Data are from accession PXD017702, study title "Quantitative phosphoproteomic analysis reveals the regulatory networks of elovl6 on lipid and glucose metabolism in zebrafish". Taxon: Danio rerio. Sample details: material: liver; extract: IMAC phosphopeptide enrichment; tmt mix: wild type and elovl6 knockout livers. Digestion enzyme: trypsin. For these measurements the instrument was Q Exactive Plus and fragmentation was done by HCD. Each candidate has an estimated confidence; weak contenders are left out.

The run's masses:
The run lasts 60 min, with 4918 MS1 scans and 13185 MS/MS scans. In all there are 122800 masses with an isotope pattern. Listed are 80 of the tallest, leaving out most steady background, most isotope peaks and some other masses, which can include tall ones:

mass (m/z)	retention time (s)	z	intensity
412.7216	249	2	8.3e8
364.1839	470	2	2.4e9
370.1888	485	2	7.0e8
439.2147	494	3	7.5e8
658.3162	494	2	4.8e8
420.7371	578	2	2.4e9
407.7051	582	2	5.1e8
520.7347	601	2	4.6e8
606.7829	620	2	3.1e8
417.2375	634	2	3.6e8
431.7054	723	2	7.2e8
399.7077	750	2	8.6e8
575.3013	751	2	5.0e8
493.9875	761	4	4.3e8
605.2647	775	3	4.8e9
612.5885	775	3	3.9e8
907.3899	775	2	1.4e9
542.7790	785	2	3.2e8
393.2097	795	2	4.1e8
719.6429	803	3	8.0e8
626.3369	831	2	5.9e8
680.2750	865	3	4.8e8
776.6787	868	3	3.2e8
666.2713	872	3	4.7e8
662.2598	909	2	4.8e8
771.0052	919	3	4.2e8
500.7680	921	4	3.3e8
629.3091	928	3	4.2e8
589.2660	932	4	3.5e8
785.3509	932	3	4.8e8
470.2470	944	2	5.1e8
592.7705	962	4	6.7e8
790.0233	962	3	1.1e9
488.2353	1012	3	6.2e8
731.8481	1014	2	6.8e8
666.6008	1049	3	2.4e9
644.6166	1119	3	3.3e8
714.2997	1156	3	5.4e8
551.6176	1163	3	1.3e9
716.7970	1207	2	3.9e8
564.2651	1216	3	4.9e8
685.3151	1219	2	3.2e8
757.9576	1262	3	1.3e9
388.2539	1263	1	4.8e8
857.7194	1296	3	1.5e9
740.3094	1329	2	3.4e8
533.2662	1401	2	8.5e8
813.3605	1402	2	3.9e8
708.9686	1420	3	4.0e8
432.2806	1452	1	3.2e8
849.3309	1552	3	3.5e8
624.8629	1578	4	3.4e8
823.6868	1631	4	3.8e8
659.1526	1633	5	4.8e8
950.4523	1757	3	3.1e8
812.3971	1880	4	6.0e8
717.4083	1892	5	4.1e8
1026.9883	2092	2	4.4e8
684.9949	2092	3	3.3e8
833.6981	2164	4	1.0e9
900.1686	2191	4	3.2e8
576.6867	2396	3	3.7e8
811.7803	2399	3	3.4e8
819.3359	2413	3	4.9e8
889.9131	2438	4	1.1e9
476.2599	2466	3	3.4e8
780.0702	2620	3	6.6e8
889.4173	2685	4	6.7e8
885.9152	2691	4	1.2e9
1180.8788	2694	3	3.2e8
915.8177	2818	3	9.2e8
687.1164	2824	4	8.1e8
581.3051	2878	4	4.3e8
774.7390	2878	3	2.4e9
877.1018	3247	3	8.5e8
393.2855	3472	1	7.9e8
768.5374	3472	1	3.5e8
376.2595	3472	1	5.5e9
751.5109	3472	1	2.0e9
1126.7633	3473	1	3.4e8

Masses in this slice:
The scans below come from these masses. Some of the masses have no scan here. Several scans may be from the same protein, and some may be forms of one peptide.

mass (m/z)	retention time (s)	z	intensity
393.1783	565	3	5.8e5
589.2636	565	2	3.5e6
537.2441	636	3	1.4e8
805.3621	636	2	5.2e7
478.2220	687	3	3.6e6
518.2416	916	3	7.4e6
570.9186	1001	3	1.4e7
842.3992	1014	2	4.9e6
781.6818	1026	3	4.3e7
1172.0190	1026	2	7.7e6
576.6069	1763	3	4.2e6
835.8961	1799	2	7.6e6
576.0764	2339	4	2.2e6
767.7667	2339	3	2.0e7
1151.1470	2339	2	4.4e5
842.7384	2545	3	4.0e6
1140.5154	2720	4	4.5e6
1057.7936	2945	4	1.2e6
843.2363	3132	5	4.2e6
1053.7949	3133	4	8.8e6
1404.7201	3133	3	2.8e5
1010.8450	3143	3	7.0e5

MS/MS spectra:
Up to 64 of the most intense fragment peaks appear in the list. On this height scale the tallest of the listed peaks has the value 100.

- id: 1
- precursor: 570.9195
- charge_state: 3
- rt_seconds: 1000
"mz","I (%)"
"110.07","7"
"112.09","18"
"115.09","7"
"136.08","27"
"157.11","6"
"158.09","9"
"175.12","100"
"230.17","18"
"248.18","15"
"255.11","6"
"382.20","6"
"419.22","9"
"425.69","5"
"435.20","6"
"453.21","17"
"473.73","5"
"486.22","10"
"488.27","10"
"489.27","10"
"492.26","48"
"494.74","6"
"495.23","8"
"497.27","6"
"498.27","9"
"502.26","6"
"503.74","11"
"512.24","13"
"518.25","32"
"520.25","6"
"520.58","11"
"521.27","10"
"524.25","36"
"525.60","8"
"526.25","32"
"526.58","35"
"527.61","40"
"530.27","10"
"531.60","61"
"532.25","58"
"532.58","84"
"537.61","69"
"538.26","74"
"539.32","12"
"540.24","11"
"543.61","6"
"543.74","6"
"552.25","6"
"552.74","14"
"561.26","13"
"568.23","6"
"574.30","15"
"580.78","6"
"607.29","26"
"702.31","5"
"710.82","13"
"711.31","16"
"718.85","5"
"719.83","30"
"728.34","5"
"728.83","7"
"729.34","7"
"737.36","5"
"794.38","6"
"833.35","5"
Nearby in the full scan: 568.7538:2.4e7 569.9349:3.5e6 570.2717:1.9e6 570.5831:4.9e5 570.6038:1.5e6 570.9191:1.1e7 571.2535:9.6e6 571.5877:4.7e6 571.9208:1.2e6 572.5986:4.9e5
Labelled peaks: {"175.12": "y1", "453.21": "y3", "568.23": "y4", "492.26": "b2", "607.29": "b3", "382.20": "b4(2+)", "157.11": "y1-H2O", "158.09": "y1-NH3", "435.20": "y3-H2O", "425.69": "y7-H3PO4(2+)", "503.74": "y8-H3PO4(2+)", "561.26": "y9-H3PO4(2+)", "580.78": "b8-H3PO4(2+)", "719.83": "b10-H3PO4(2+)", "538.26": "precursor-H3PO4(3+)", "112.09": "imm(R-NH3)", "136.08": "imm(Y)", "230.17": "cleaved tag"}
Proposed peptide: [+229.1629]-FDDRGS[+79.9663]RDYDR (prob. 0.99)
Source protein: Eukaryotic translation initiation factor 4B (eif4bb, F1Q8G3)

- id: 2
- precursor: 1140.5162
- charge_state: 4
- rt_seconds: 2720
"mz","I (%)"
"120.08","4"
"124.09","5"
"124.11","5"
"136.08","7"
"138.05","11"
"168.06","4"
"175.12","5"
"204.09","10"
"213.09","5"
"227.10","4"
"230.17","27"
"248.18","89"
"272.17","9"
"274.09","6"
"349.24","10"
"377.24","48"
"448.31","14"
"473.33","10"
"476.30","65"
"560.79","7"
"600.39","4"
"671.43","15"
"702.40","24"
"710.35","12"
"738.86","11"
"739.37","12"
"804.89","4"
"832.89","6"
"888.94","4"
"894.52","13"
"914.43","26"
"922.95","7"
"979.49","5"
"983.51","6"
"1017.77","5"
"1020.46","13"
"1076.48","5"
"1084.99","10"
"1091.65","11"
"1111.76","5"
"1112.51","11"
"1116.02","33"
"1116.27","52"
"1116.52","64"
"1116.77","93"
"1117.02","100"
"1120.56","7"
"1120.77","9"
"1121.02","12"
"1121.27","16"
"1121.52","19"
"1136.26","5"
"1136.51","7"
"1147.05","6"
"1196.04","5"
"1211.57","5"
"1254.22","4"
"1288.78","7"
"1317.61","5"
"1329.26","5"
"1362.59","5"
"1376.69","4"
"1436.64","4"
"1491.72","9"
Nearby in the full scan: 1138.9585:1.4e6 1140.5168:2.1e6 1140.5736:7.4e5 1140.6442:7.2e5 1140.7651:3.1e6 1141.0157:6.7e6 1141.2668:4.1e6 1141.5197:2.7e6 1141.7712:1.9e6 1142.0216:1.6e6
Labelled peaks: no assignments
Proposed peptide: none found

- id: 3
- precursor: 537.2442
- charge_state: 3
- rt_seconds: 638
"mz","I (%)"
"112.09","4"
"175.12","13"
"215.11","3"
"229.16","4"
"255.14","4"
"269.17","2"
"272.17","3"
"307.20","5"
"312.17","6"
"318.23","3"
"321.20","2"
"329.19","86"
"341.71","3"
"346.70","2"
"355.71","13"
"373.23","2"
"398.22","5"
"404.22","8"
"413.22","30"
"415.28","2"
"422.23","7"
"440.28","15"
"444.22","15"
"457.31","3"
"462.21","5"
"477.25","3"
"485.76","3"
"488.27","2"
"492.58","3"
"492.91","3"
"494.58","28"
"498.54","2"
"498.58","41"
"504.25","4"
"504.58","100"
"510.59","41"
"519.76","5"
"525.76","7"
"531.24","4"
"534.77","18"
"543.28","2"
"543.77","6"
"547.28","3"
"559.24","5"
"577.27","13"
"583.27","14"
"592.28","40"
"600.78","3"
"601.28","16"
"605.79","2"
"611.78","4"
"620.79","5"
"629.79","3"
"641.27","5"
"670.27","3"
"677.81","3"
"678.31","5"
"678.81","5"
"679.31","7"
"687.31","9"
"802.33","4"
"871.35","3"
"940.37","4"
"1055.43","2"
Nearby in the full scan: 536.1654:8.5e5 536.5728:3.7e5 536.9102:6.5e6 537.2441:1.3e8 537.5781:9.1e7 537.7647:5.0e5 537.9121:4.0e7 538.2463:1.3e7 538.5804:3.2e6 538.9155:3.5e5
Labelled peaks: {"175.12": "y1", "272.17": "y2", "329.19": "y3", "444.22": "y4", "559.24": "y5", "687.31": "y6", "802.33": "y7", "457.31": "b2", "229.16": "b2(2+)", "321.20": "b4(2+)", "462.21": "b6(2+)", "641.27": "b9(2+)", "255.14": "y2-NH3", "312.17": "y3-NH3", "670.27": "y6-NH3", "871.35": "y8-H3PO4", "1055.43": "y10-H3PO4", "440.28": "b2-NH3", "269.17": "b3-NH3(2+)", "355.71": "b5-H3PO4(2+)", "413.22": "b6-H3PO4(2+)", "477.25": "b7-H3PO4(2+)", "534.77": "b8-H3PO4(2+)", "592.28": "b9-H3PO4(2+)", "620.79": "b10-H3PO4(2+)", "504.58": "precursor-H3PO4(3+)", "531.24": "precursor-H2O(3+)", "112.09": "imm(R-NH3)"}
Proposed peptide: [+229.1629]-ARPSS[+79.9663]DQDDGPR (prob. 0.95)
Source protein: Eukaryotic translation initiation factor 4B (eif4bb, F1Q8G3)

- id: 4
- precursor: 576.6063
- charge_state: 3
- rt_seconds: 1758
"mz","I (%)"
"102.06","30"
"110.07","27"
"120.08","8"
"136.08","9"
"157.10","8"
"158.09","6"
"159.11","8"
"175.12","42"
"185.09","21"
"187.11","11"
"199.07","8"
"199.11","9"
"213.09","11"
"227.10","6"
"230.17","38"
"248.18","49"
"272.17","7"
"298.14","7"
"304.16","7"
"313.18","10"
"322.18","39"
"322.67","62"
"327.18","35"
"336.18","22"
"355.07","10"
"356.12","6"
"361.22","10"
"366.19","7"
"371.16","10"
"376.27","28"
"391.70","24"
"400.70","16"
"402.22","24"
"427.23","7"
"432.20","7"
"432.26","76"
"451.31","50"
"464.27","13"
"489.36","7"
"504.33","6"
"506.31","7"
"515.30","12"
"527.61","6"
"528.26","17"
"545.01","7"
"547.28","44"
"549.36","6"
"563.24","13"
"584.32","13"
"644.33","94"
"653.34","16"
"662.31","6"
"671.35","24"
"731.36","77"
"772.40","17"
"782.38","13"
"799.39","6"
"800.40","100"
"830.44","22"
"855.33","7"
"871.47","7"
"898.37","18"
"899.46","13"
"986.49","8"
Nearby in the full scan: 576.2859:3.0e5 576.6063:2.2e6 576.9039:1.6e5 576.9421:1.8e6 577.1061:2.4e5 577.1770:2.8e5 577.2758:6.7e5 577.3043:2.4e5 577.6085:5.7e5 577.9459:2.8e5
Labelled peaks: {"175.12": "y1", "361.22": "y3", "432.26": "y4", "547.28": "y5", "644.33": "y6", "322.67": "y6(2+)", "731.36": "y7", "366.19": "y7(2+)", "830.44": "y8", "402.22": "b2", "515.30": "b3", "898.37": "b6", "158.09": "y1-NH3", "584.32": "b4-H3PO4", "671.35": "b5-H3PO4", "800.40": "b6-H3PO4", "899.46": "b7-H3PO4", "986.49": "b8-H3PO4", "157.10": "internal SP-CO", "159.11": "internal VS-CO", "185.09": "internal SP", "187.11": "internal VS", "213.09": "internal PD", "371.16": "internal SPDA", "102.06": "imm(E)", "230.17": "cleaved tag"}
Proposed peptide: [+229.1629]-GDLS[+79.9663]SEVSPDASVR (prob. 0.80); or [+229.1629]-GDLSS[+79.9663]EVSPDASVR (prob. 0.15)
The doubt is over which residue is modified.
Source protein: Vitellogenin 5 precursor (vtg5, A0A8M1N6R0)

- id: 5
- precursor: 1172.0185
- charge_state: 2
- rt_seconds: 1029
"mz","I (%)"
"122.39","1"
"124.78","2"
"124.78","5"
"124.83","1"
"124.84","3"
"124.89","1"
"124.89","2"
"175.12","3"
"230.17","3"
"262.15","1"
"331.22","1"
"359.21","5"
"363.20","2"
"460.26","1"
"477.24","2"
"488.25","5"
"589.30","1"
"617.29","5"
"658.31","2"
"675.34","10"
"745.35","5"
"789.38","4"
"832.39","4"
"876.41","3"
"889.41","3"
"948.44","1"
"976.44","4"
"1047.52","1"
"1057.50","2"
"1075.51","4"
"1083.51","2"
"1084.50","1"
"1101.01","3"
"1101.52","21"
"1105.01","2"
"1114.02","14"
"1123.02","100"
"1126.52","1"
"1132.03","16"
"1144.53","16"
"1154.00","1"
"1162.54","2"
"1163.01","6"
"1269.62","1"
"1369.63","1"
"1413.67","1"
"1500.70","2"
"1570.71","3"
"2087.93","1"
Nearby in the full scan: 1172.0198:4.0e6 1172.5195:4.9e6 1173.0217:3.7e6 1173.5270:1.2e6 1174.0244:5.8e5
Labelled peaks: {"175.12": "y1", "262.15": "y2", "363.20": "y3", "477.24": "y4", "675.34": "y6", "789.38": "y7", "876.41": "y8", "1101.52": "y10", "359.21": "b1", "488.25": "b2", "617.29": "b3", "745.35": "b4", "832.39": "b5", "889.41": "b6", "976.44": "b7", "1075.51": "b8", "658.31": "y6-NH3", "1083.51": "y10-H2O", "1084.50": "y10-NH3", "1269.62": "y12-H3PO4", "1413.67": "y14-H3PO4", "1500.70": "y15-H3PO4", "1057.50": "b8-H2O", "1144.53": "b9-H3PO4", "1369.63": "b11-H3PO4", "1570.71": "b13-H3PO4", "331.22": "a1", "460.26": "a2", "589.30": "a3", "948.44": "a7", "1047.52": "a8", "1123.02": "precursor-H3PO4(2+)", "1163.01": "precursor-H2O(2+)", "230.17": "cleaved tag"}
Proposed peptide: [+229.1629]-EEEQSGSVS[+79.9663]PQSNPTNTSR (prob. 0.99)
Source protein: Eukaryotic translation initiation factor 4B (eif4bb, F1Q8G3)

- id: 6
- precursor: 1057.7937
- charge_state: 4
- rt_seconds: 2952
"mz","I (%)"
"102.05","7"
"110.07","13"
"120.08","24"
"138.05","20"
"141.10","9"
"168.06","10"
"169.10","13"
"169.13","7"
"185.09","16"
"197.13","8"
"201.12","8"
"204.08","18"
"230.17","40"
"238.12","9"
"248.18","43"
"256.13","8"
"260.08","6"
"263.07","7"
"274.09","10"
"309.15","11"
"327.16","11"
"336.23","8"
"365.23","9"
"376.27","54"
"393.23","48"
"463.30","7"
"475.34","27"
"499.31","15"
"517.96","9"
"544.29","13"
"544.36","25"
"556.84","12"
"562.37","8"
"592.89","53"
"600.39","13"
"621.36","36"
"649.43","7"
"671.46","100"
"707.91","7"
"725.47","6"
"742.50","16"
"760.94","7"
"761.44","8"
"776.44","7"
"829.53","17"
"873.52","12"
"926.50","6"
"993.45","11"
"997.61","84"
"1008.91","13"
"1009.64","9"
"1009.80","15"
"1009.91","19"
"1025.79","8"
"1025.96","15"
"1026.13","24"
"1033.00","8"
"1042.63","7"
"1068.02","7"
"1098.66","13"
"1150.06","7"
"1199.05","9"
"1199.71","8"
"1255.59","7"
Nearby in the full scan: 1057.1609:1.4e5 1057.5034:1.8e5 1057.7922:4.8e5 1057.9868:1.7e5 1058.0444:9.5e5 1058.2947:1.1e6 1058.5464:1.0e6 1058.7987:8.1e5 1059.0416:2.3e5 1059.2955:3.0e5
Labelled peaks: {"376.27": "y1", "475.34": "y2", "671.46": "y4", "336.23": "y4(2+)", "742.50": "y5", "829.53": "y6", "997.61": "y8", "499.31": "y8(2+)", "1098.66": "y9", "1199.71": "y10", "393.23": "b1", "556.84": "b6(2+)", "621.36": "b7(2+)", "1068.02": "b15(2+)", "1199.05": "b17(2+)", "1255.59": "b18(2+)", "725.47": "y5-NH3", "760.94": "b10-H3PO4(2+)", "1150.06": "b17-H3PO4(2+)", "365.23": "a1", "141.10": "internal PA-CO", "169.10": "internal PA", "169.13": "internal PV-CO", "197.13": "internal PV", "201.12": "internal LS", "238.12": "internal PAS-H2O", "256.13": "internal PAS", "260.08": "internal SGD", "263.07": "internal M[+15.9949]D", "327.16": "internal PASA", "102.05": "imm(E)", "120.08": "imm(F)", "230.17": "cleaved tag", "761.44": "b10-H3PO4(2+) isotope"}
Proposed peptide: [+229.1629]-YPPPAK[+229.1629]EPS[+79.9663]LNTDDAM[+15.9949]DILSGDFTTPASAPVVK[+229.1629] (prob. 0.85)
Source protein: Calpastatin (cast, A0A8M3ALB2)

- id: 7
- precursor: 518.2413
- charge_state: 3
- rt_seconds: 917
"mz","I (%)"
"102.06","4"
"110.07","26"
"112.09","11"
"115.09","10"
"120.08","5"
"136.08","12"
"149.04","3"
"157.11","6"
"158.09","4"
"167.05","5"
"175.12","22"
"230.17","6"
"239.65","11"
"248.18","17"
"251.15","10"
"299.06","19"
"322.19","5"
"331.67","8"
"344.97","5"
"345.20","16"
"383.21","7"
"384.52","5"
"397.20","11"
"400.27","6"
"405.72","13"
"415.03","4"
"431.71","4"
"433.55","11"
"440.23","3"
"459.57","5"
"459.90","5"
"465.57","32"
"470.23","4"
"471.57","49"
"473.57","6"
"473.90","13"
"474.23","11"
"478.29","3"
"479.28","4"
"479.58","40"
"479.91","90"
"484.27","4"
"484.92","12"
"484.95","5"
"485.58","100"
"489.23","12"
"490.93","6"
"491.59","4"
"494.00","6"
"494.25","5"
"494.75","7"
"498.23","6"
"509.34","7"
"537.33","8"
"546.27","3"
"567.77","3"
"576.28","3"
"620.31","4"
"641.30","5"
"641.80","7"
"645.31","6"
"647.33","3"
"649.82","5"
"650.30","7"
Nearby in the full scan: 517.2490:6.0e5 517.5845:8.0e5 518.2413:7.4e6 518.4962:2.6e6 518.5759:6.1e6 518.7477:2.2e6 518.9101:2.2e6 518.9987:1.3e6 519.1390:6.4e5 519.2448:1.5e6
Labelled peaks: {"175.12": "y1", "322.19": "y2", "478.29": "y3", "239.65": "y3(2+)", "345.20": "b1", "251.15": "b2(2+)", "397.20": "b4(2+)", "157.11": "y1-H2O", "158.09": "y1-NH3", "576.28": "y4-NH3", "331.67": "y5-H3PO4(2+)", "484.27": "b2-NH3", "647.33": "b3-NH3", "431.71": "b5-H3PO4(2+)", "489.23": "b6-H3PO4(2+)", "485.58": "precursor-H3PO4(3+)", "102.06": "imm(E)", "112.09": "imm(R-NH3)", "120.08": "imm(F)", "136.08": "imm(Y)", "230.17": "cleaved tag"}
Proposed peptide: [+229.1629]-DRYES[+79.9663]DRFR (prob. 0.99)
Source protein: Eukaryotic translation initiation factor 4B (eif4bb, F1Q8G3)

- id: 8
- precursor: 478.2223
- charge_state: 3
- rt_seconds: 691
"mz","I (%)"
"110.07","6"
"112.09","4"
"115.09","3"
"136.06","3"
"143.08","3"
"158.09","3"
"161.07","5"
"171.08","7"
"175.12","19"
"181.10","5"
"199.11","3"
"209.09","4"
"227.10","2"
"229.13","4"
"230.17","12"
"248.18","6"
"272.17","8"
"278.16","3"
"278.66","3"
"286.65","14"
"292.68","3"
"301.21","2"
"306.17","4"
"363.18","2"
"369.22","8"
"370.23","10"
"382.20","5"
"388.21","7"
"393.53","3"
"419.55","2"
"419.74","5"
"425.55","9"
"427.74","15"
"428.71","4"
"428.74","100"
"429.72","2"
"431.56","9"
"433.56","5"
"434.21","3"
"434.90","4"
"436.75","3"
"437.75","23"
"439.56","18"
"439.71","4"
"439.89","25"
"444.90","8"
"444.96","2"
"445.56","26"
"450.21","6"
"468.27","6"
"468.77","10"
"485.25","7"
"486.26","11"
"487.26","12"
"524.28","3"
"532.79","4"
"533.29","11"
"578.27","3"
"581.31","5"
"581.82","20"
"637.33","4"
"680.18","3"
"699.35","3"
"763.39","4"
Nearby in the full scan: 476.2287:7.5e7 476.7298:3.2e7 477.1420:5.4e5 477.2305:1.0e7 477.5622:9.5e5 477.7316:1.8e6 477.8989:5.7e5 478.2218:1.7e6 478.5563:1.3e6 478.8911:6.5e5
Labelled peaks: {"175.12": "y1", "763.39": "b4", "382.20": "b4(2+)", "439.71": "b5(2+)", "158.09": "y1-NH3", "229.13": "y4-H3PO4(2+)", "286.65": "y5-H3PO4(2+)", "445.56": "precursor-H3PO4(3+)", "112.09": "imm(R-NH3)", "230.17": "cleaved tag"}
Proposed peptide: [+229.1629]-DRFDDRGS[+79.9663]R (prob. 0.90)
Source protein: Eukaryotic translation initiation factor 4B (eif4bb, F1Q8G3)

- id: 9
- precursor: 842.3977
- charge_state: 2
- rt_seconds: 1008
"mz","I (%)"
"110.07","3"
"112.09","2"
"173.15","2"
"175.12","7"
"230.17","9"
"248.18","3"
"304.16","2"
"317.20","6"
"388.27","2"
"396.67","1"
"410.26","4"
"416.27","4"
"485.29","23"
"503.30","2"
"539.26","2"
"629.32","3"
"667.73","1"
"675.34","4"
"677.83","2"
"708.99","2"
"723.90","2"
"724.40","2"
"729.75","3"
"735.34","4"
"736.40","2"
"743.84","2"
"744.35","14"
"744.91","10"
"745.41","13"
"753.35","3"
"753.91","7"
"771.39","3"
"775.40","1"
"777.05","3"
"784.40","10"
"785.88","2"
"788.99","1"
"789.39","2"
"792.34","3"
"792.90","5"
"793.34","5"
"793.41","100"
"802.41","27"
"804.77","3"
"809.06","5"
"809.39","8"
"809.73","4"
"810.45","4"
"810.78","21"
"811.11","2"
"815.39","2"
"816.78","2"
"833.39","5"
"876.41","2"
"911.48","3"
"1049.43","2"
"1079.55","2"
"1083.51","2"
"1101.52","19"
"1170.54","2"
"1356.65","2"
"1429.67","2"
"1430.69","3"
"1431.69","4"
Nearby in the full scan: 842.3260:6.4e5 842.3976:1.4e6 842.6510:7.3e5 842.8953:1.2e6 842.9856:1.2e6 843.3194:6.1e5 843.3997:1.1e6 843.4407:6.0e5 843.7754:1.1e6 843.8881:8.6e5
Against scan 5, this peptide measures about 659.24 Da lighter. Recurring here: scan 5's y1, y6, y7, y8 and y10. Moved by the same mass: that scan's b7 to 317.20 (b1 here), b8 to 416.27 (b2 here).
Labelled peaks: {"175.12": "y1", "675.34": "y6", "789.39": "y7", "876.41": "y8", "1101.52": "y10", "317.20": "b1", "416.27": "b2", "1083.51": "y10-H2O", "1170.54": "y11-H3PO4", "485.29": "b3-H3PO4", "911.48": "b7-H3PO4", "388.27": "a2", "793.41": "precursor-H3PO4(2+)", "833.39": "precursor-H2O(2+)", "112.09": "imm(R-NH3)", "230.17": "cleaved tag"}
Proposed peptide: [+229.1629]-SVS[+79.9663]PQSNPTNTSR (prob. 0.99)
Source protein: Eukaryotic translation initiation factor 4B (eif4bb, F1Q8G3)

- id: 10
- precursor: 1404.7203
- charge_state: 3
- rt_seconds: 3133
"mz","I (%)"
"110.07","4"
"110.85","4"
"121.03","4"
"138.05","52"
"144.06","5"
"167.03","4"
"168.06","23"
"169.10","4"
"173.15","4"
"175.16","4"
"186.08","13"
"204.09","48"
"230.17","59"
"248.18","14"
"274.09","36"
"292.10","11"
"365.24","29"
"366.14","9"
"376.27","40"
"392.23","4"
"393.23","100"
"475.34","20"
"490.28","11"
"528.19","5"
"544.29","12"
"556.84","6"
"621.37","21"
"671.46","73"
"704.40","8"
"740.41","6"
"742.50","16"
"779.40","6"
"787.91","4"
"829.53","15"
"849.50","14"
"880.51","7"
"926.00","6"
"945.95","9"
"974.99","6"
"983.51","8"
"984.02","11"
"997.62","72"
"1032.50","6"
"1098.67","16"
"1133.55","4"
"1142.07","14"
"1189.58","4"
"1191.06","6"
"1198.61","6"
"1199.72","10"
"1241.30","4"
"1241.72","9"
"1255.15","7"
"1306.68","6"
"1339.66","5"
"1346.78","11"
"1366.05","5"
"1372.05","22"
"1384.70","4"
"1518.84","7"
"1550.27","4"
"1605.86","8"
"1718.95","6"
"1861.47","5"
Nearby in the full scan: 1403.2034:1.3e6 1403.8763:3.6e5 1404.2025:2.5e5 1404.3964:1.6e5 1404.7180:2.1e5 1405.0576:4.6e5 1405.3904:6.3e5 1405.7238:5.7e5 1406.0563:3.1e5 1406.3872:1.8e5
Compared with scan 6, the neutral mass is about 16.01 Da lighter. Recurring here: scan 6's y1, y2, y4, y5, y6, y8, y9 and y10. Shifted by that mass, divided by the ion's charge: that scan's b17(2+) to 1191.06.
Labelled peaks: {"376.27": "y1", "475.34": "y2", "671.46": "y4", "742.50": "y5", "829.53": "y6", "997.62": "y8", "1098.67": "y9", "1199.72": "y10", "1346.78": "y11", "1518.84": "y13", "1605.86": "y14", "1718.95": "y15", "393.23": "b1", "490.28": "b2", "556.84": "b6(2+)", "1241.72": "b7", "621.37": "b7(2+)", "974.99": "b13(2+)", "1032.50": "b14(2+)", "1133.55": "b16(2+)", "1191.06": "b17(2+)", "1861.47": "y32-H3PO4(2+)", "704.40": "b9-H3PO4(2+)", "926.00": "b13-H3PO4(2+)", "983.51": "b14-H3PO4(2+)", "1142.07": "b17-H3PO4(2+)", "1198.61": "b18-H3PO4(2+)", "1255.15": "b19-H3PO4(2+)", "1384.70": "b22-H3PO4(2+)", "365.24": "a1", "1372.05": "precursor-H3PO4(3+)", "169.10": "internal PA", "849.50": "internal PPPAK[+229.1629]E", "230.17": "cleaved tag", "984.02": "b14-H3PO4(2+) isotope"}
Proposed peptide: [+229.1629]-YPPPAK[+229.1629]EPS[+79.9663]LNTDDAMDILSGDFTTPASAPVVK[+229.1629] (prob. 0.95)
Source protein: Calpastatin (cast, A0A8M3ALB2)

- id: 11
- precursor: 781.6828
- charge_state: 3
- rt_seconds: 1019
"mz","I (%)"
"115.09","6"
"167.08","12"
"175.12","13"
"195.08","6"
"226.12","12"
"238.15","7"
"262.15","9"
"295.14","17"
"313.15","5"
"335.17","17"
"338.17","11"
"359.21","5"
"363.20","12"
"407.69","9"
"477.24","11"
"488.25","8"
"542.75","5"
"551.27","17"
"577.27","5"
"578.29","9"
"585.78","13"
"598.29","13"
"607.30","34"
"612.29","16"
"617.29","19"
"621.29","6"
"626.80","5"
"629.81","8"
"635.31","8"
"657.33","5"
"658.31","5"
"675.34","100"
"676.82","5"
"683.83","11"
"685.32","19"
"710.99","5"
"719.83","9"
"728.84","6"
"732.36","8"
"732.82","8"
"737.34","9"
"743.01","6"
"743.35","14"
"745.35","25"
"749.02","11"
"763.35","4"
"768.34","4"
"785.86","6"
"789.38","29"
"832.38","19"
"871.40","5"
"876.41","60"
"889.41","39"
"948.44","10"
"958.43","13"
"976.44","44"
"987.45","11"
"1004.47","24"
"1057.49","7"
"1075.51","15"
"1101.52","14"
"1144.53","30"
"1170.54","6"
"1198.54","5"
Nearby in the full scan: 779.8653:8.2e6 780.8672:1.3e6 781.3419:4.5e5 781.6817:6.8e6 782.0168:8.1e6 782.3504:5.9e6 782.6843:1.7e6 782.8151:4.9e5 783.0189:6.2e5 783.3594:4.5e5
Same neutral mass as scan 5, at another charge and at about the same time. The peaks in common include that scan's y1, y2, y3, y4, y6, y7, y8 and y10.
Labelled peaks: {"175.12": "y1", "262.15": "y2", "363.20": "y3", "477.24": "y4", "578.29": "y5", "675.34": "y6", "338.17": "y6(2+)", "789.38": "y7", "876.41": "y8", "1004.47": "y9", "1101.52": "y10", "551.27": "y10(2+)", "359.21": "b1", "488.25": "b2", "617.29": "b3", "745.35": "b4", "832.38": "b5", "889.41": "b6", "976.44": "b7", "1075.51": "b8", "657.33": "y6-H2O", "658.31": "y6-NH3", "987.45": "y9-NH3", "542.75": "y10-NH3(2+)", "1170.54": "y11-H3PO4", "585.78": "y11-H3PO4(2+)", "635.31": "y12-H3PO4(2+)", "871.40": "b6-H2O", "958.43": "b7-H2O", "1057.49": "b8-H2O", "1144.53": "b9-H3PO4", "948.44": "a7", "749.02": "precursor-H3PO4(3+)", "226.12": "internal PQ", "295.14": "internal PQS-H2O", "313.15": "internal PQS"}
Proposed peptide: [+229.1629]-EEEQSGSVS[+79.9663]PQSNPTNTSR (prob. 0.99)
Source protein: Eukaryotic translation initiation factor 4B (eif4bb, F1Q8G3)

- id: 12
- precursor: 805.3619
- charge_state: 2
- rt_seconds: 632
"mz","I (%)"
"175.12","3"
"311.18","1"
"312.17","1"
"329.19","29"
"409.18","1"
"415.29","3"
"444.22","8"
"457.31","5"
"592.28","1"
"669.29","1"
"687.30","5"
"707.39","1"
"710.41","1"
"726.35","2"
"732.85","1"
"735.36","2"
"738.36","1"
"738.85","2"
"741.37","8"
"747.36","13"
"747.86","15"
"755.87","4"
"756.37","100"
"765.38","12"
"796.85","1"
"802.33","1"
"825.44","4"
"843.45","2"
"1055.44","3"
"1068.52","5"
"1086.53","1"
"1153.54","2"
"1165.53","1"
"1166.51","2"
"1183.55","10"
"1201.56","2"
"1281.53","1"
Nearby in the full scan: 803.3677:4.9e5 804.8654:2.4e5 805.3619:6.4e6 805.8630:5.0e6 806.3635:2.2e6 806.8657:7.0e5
Same neutral mass as scan 3, in a different charge state and at about the same time. Shared peaks include that scan's b2, y1, y3, y4, y6 and y7.
Labelled peaks: {"175.12": "y1", "329.19": "y3", "444.22": "y4", "687.30": "y6", "802.33": "y7", "457.31": "b2", "1166.51": "b8", "1281.53": "b9", "311.18": "y3-H2O", "312.17": "y3-NH3", "669.29": "y6-H2O", "1055.44": "y10-H3PO4", "710.41": "b5-H3PO4", "825.44": "b6-H3PO4", "1068.52": "b8-H3PO4", "1183.55": "b9-H3PO4", "592.28": "b9-H3PO4(2+)", "756.37": "precursor-H3PO4(2+)", "796.85": "precursor-NH3(2+)"}
Proposed peptide: [+229.1629]-ARPSS[+79.9663]DQDDGPR (prob. 0.55); or [+229.1629]-ARPS[+79.9663]SDQDDGPR (prob. 0.45)
The doubt is over which residue is modified.
Source protein: Eukaryotic translation initiation factor 4B (eif4bb, F1Q8G3)

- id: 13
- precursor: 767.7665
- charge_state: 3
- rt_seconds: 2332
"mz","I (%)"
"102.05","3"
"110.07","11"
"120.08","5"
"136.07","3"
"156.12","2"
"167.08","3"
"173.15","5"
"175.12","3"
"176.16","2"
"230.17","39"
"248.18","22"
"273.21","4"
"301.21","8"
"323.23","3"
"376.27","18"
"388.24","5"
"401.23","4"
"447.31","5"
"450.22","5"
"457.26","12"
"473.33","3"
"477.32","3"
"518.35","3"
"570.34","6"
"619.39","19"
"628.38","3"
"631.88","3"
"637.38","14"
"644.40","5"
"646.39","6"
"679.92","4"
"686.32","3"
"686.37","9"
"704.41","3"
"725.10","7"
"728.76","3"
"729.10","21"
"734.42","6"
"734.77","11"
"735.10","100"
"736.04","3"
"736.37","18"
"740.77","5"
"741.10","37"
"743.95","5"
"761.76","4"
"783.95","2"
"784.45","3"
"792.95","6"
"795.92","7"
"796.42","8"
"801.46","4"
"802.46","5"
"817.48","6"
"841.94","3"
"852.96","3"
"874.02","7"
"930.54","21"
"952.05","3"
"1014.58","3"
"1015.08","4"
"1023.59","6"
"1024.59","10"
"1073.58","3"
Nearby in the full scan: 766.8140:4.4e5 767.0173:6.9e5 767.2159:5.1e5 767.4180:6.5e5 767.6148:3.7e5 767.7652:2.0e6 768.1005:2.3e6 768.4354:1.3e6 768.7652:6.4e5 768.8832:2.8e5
Labelled peaks: {"376.27": "y1", "447.31": "y2", "518.35": "y3", "619.39": "y4", "734.42": "y5", "930.54": "y7", "644.40": "y8(2+)", "679.92": "y9(2+)", "743.95": "y11(2+)", "817.48": "y12(2+)", "874.02": "y13(2+)", "301.21": "b1", "388.24": "b2", "686.37": "b9(2+)", "841.94": "b12(2+)", "952.05": "y15-H3PO4(2+)", "457.26": "b3-H3PO4", "570.34": "b4-H3PO4", "637.38": "b9-H3PO4(2+)", "792.95": "b12-H3PO4(2+)", "273.21": "a1", "735.10": "precursor-H3PO4(3+)", "761.76": "precursor-H2O(3+)", "120.08": "imm(F)", "230.17": "cleaved tag"}
Proposed peptide: [+229.1629]-ASS[+79.9663]IFGAAK[+229.1629]PVDTAAK[+229.1629] (prob. 0.98)
Source protein: Eukaryotic translation initiation factor 4B (eif4bb, F1Q8G3)

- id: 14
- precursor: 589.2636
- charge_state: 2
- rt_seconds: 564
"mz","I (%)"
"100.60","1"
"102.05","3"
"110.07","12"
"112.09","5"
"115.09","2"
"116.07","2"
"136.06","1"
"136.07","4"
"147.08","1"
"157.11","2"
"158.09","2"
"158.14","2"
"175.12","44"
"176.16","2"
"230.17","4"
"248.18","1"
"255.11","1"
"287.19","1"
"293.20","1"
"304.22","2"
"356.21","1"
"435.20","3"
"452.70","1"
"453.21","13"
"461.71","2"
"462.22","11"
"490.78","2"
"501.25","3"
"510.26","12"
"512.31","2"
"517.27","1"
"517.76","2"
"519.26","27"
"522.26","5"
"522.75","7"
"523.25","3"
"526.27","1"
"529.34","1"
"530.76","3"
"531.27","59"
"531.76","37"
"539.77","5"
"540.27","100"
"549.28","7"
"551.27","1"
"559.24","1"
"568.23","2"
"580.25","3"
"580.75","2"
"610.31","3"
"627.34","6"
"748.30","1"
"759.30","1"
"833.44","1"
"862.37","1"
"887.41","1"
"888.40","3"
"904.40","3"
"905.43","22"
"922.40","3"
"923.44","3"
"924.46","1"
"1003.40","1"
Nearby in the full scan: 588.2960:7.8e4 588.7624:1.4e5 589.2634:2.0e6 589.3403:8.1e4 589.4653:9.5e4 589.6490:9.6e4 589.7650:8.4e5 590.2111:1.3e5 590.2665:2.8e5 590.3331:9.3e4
Against scan 1, this peptide measures about 533.22 Da lighter. The peaks in common include that scan's y1, y3 and y4.
Labelled peaks: {"175.12": "y1", "453.21": "y3", "568.23": "y4", "287.19": "b1", "888.40": "b5", "1003.40": "b6", "157.11": "y1-H2O", "158.09": "y1-NH3", "435.20": "y3-H2O", "356.21": "b2-H3PO4", "512.31": "b3-H3PO4", "627.34": "b4-H3PO4", "905.43": "b6-H3PO4", "540.27": "precursor-H3PO4(2+)", "580.25": "precursor-H2O(2+)", "580.75": "precursor-NH3(2+)", "112.09": "imm(R-NH3)", "136.07": "imm(Y)", "230.17": "cleaved tag"}
Proposed peptide: [+229.1629]-GS[+79.9663]RDYDR (prob. 0.99)
Source protein: Eukaryotic translation initiation factor 4B (eif4bb, F1Q8G3)

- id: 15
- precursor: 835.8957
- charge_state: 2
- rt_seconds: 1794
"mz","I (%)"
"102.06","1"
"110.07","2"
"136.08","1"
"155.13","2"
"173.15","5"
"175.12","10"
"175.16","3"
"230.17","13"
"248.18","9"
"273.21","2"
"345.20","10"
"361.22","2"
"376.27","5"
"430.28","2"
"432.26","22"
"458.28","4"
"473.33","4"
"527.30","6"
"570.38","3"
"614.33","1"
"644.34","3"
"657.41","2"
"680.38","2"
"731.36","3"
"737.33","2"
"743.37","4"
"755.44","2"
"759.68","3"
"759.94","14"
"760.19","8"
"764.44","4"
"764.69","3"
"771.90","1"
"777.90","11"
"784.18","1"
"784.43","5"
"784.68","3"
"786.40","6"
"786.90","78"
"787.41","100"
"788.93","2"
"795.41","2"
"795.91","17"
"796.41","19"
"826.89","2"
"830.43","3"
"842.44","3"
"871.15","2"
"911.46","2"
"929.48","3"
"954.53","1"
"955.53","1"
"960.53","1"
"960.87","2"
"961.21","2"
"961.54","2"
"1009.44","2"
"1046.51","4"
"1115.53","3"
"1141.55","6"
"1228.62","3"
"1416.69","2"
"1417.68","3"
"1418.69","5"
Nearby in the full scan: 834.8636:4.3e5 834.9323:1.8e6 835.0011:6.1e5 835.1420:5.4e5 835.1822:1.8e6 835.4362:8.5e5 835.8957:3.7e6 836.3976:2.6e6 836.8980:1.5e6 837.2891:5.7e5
Labelled peaks: {"175.12": "y1", "361.22": "y3", "432.26": "y4", "644.34": "y6", "731.36": "y7", "830.43": "y8", "1046.51": "y10", "345.20": "b1", "458.28": "b2", "1115.53": "y11-H3PO4", "1228.62": "y12-H3PO4", "527.30": "b3-H3PO4", "614.33": "b4-H3PO4", "743.37": "b5-H3PO4", "842.44": "b6-H3PO4", "929.48": "b7-H3PO4", "1009.44": "b7-H2O", "1141.55": "b9-H3PO4", "430.28": "a2", "786.90": "precursor-H3PO4(2+)", "826.89": "precursor-H2O(2+)", "102.06": "imm(E)", "230.17": "cleaved tag", "787.41": "precursor-H3PO4(2+) isotope"}
Proposed peptide: [+229.1629]-DLS[+79.9663]SEVSPDASVR (prob. 0.99)
Source protein: Vitellogenin 5 precursor (vtg5, A0A8M1N6R0)

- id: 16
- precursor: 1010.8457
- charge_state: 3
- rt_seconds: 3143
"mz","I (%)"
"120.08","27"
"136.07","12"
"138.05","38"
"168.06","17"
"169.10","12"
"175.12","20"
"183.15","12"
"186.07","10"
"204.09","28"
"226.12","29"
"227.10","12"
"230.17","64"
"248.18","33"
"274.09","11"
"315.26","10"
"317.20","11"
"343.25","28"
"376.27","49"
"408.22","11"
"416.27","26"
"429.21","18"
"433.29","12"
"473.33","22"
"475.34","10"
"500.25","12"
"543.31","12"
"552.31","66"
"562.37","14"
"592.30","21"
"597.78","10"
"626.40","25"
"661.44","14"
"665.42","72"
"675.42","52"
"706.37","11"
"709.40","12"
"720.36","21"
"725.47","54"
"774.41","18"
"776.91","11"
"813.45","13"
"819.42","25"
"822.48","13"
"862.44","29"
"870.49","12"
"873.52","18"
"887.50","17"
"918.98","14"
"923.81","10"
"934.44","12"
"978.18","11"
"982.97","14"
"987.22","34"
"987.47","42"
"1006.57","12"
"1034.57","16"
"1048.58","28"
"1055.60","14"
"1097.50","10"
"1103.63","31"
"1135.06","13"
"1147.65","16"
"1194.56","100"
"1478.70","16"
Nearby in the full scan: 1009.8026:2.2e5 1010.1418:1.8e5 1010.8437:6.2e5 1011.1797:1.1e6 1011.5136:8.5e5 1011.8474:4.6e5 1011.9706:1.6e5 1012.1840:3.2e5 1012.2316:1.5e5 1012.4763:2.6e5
Labelled peaks: {"175.12": "y1", "819.42": "y7", "934.44": "y8", "1097.50": "y9", "1194.56": "y10", "597.78": "y10(2+)", "1478.70": "y13", "343.25": "b1", "776.91": "b11(2+)", "862.44": "b13(2+)", "918.98": "b14(2+)", "665.42": "b4-H3PO4", "813.45": "b13-H3PO4(2+)", "315.26": "a1", "978.18": "precursor-H3PO4(3+)", "120.08": "imm(F)", "136.07": "imm(Y)", "230.17": "cleaved tag"}
Proposed peptide: [+229.1629]-LPRS[+79.9663]PPYTAFLGNLPYDVSEESIR (prob. 0.80); or [+229.1629]-LPRSPPYT[+79.9663]AFLGNLPYDVSEESIR (prob. 0.05)
The doubt is over which residue is modified.
Source protein: Eukaryotic translation initiation factor 4B (eif4bb, F1Q8G3)

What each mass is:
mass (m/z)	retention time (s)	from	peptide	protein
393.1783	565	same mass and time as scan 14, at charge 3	[+229.1629]-GS[+79.9663]RDYDR	eif4bb
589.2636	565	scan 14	[+229.1629]-GS[+79.9663]RDYDR	eif4bb
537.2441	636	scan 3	[+229.1629]-ARPSS[+79.9663]DQDDGPR	eif4bb
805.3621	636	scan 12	[+229.1629]-ARPSS[+79.9663]DQDDGPR (site uncertain)	eif4bb
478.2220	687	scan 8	[+229.1629]-DRFDDRGS[+79.9663]R	eif4bb
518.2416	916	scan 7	[+229.1629]-DRYES[+79.9663]DRFR	eif4bb
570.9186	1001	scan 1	[+229.1629]-FDDRGS[+79.9663]RDYDR	eif4bb
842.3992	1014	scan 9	[+229.1629]-SVS[+79.9663]PQSNPTNTSR	eif4bb
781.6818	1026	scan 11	[+229.1629]-EEEQSGSVS[+79.9663]PQSNPTNTSR	eif4bb
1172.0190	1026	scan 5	[+229.1629]-EEEQSGSVS[+79.9663]PQSNPTNTSR	eif4bb
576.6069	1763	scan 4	[+229.1629]-GDLS[+79.9663]SEVSPDASVR (site uncertain)	vtg5
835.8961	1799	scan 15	[+229.1629]-DLS[+79.9663]SEVSPDASVR	vtg5
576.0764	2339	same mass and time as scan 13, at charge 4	[+229.1629]-ASS[+79.9663]IFGAAK[+229.1629]PVDTAAK[+229.1629]	eif4bb
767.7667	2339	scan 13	[+229.1629]-ASS[+79.9663]IFGAAK[+229.1629]PVDTAAK[+229.1629]	eif4bb
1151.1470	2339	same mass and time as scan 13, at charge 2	[+229.1629]-ASS[+79.9663]IFGAAK[+229.1629]PVDTAAK[+229.1629]	eif4bb
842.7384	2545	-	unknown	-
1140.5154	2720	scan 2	unknown	-
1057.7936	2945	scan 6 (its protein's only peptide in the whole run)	[+229.1629]-YPPPAK[+229.1629]EPS[+79.9663]LNTDDAM[+15.9949]DILSGDFTTPASAPVVK[+229.1629]	cast (rests on one peptide)
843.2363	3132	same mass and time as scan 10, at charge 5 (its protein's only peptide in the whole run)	[+229.1629]-YPPPAK[+229.1629]EPS[+79.9663]LNTDDAMDILSGDFTTPASAPVVK[+229.1629]	cast (rests on one peptide)
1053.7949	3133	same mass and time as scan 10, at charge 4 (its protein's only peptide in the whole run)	[+229.1629]-YPPPAK[+229.1629]EPS[+79.9663]LNTDDAMDILSGDFTTPASAPVVK[+229.1629]	cast (rests on one peptide)
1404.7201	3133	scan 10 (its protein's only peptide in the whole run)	[+229.1629]-YPPPAK[+229.1629]EPS[+79.9663]LNTDDAMDILSGDFTTPASAPVVK[+229.1629]	cast (rests on one peptide)
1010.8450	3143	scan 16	[+229.1629]-LPRS[+79.9663]PPYTAFLGNLPYDVSEESIR (site uncertain)	eif4bb

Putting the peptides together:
- Scans 1, 3, 5, 7, 8, 9, 11, 12, 13, 14 and 16: 9 peptides of Eukaryotic translation initiation factor 4B (eif4bb, F1Q8G3). These scans cover residues 90-113, 210-221, 232-240, 271-283 and 345-379 of its 632 residues.
- Scans 4 and 15: 2 peptides of Vitellogenin 5 precursor (vtg5, A0A8M1N6R0). These scans cover residues 948-961 of its 1358 residues.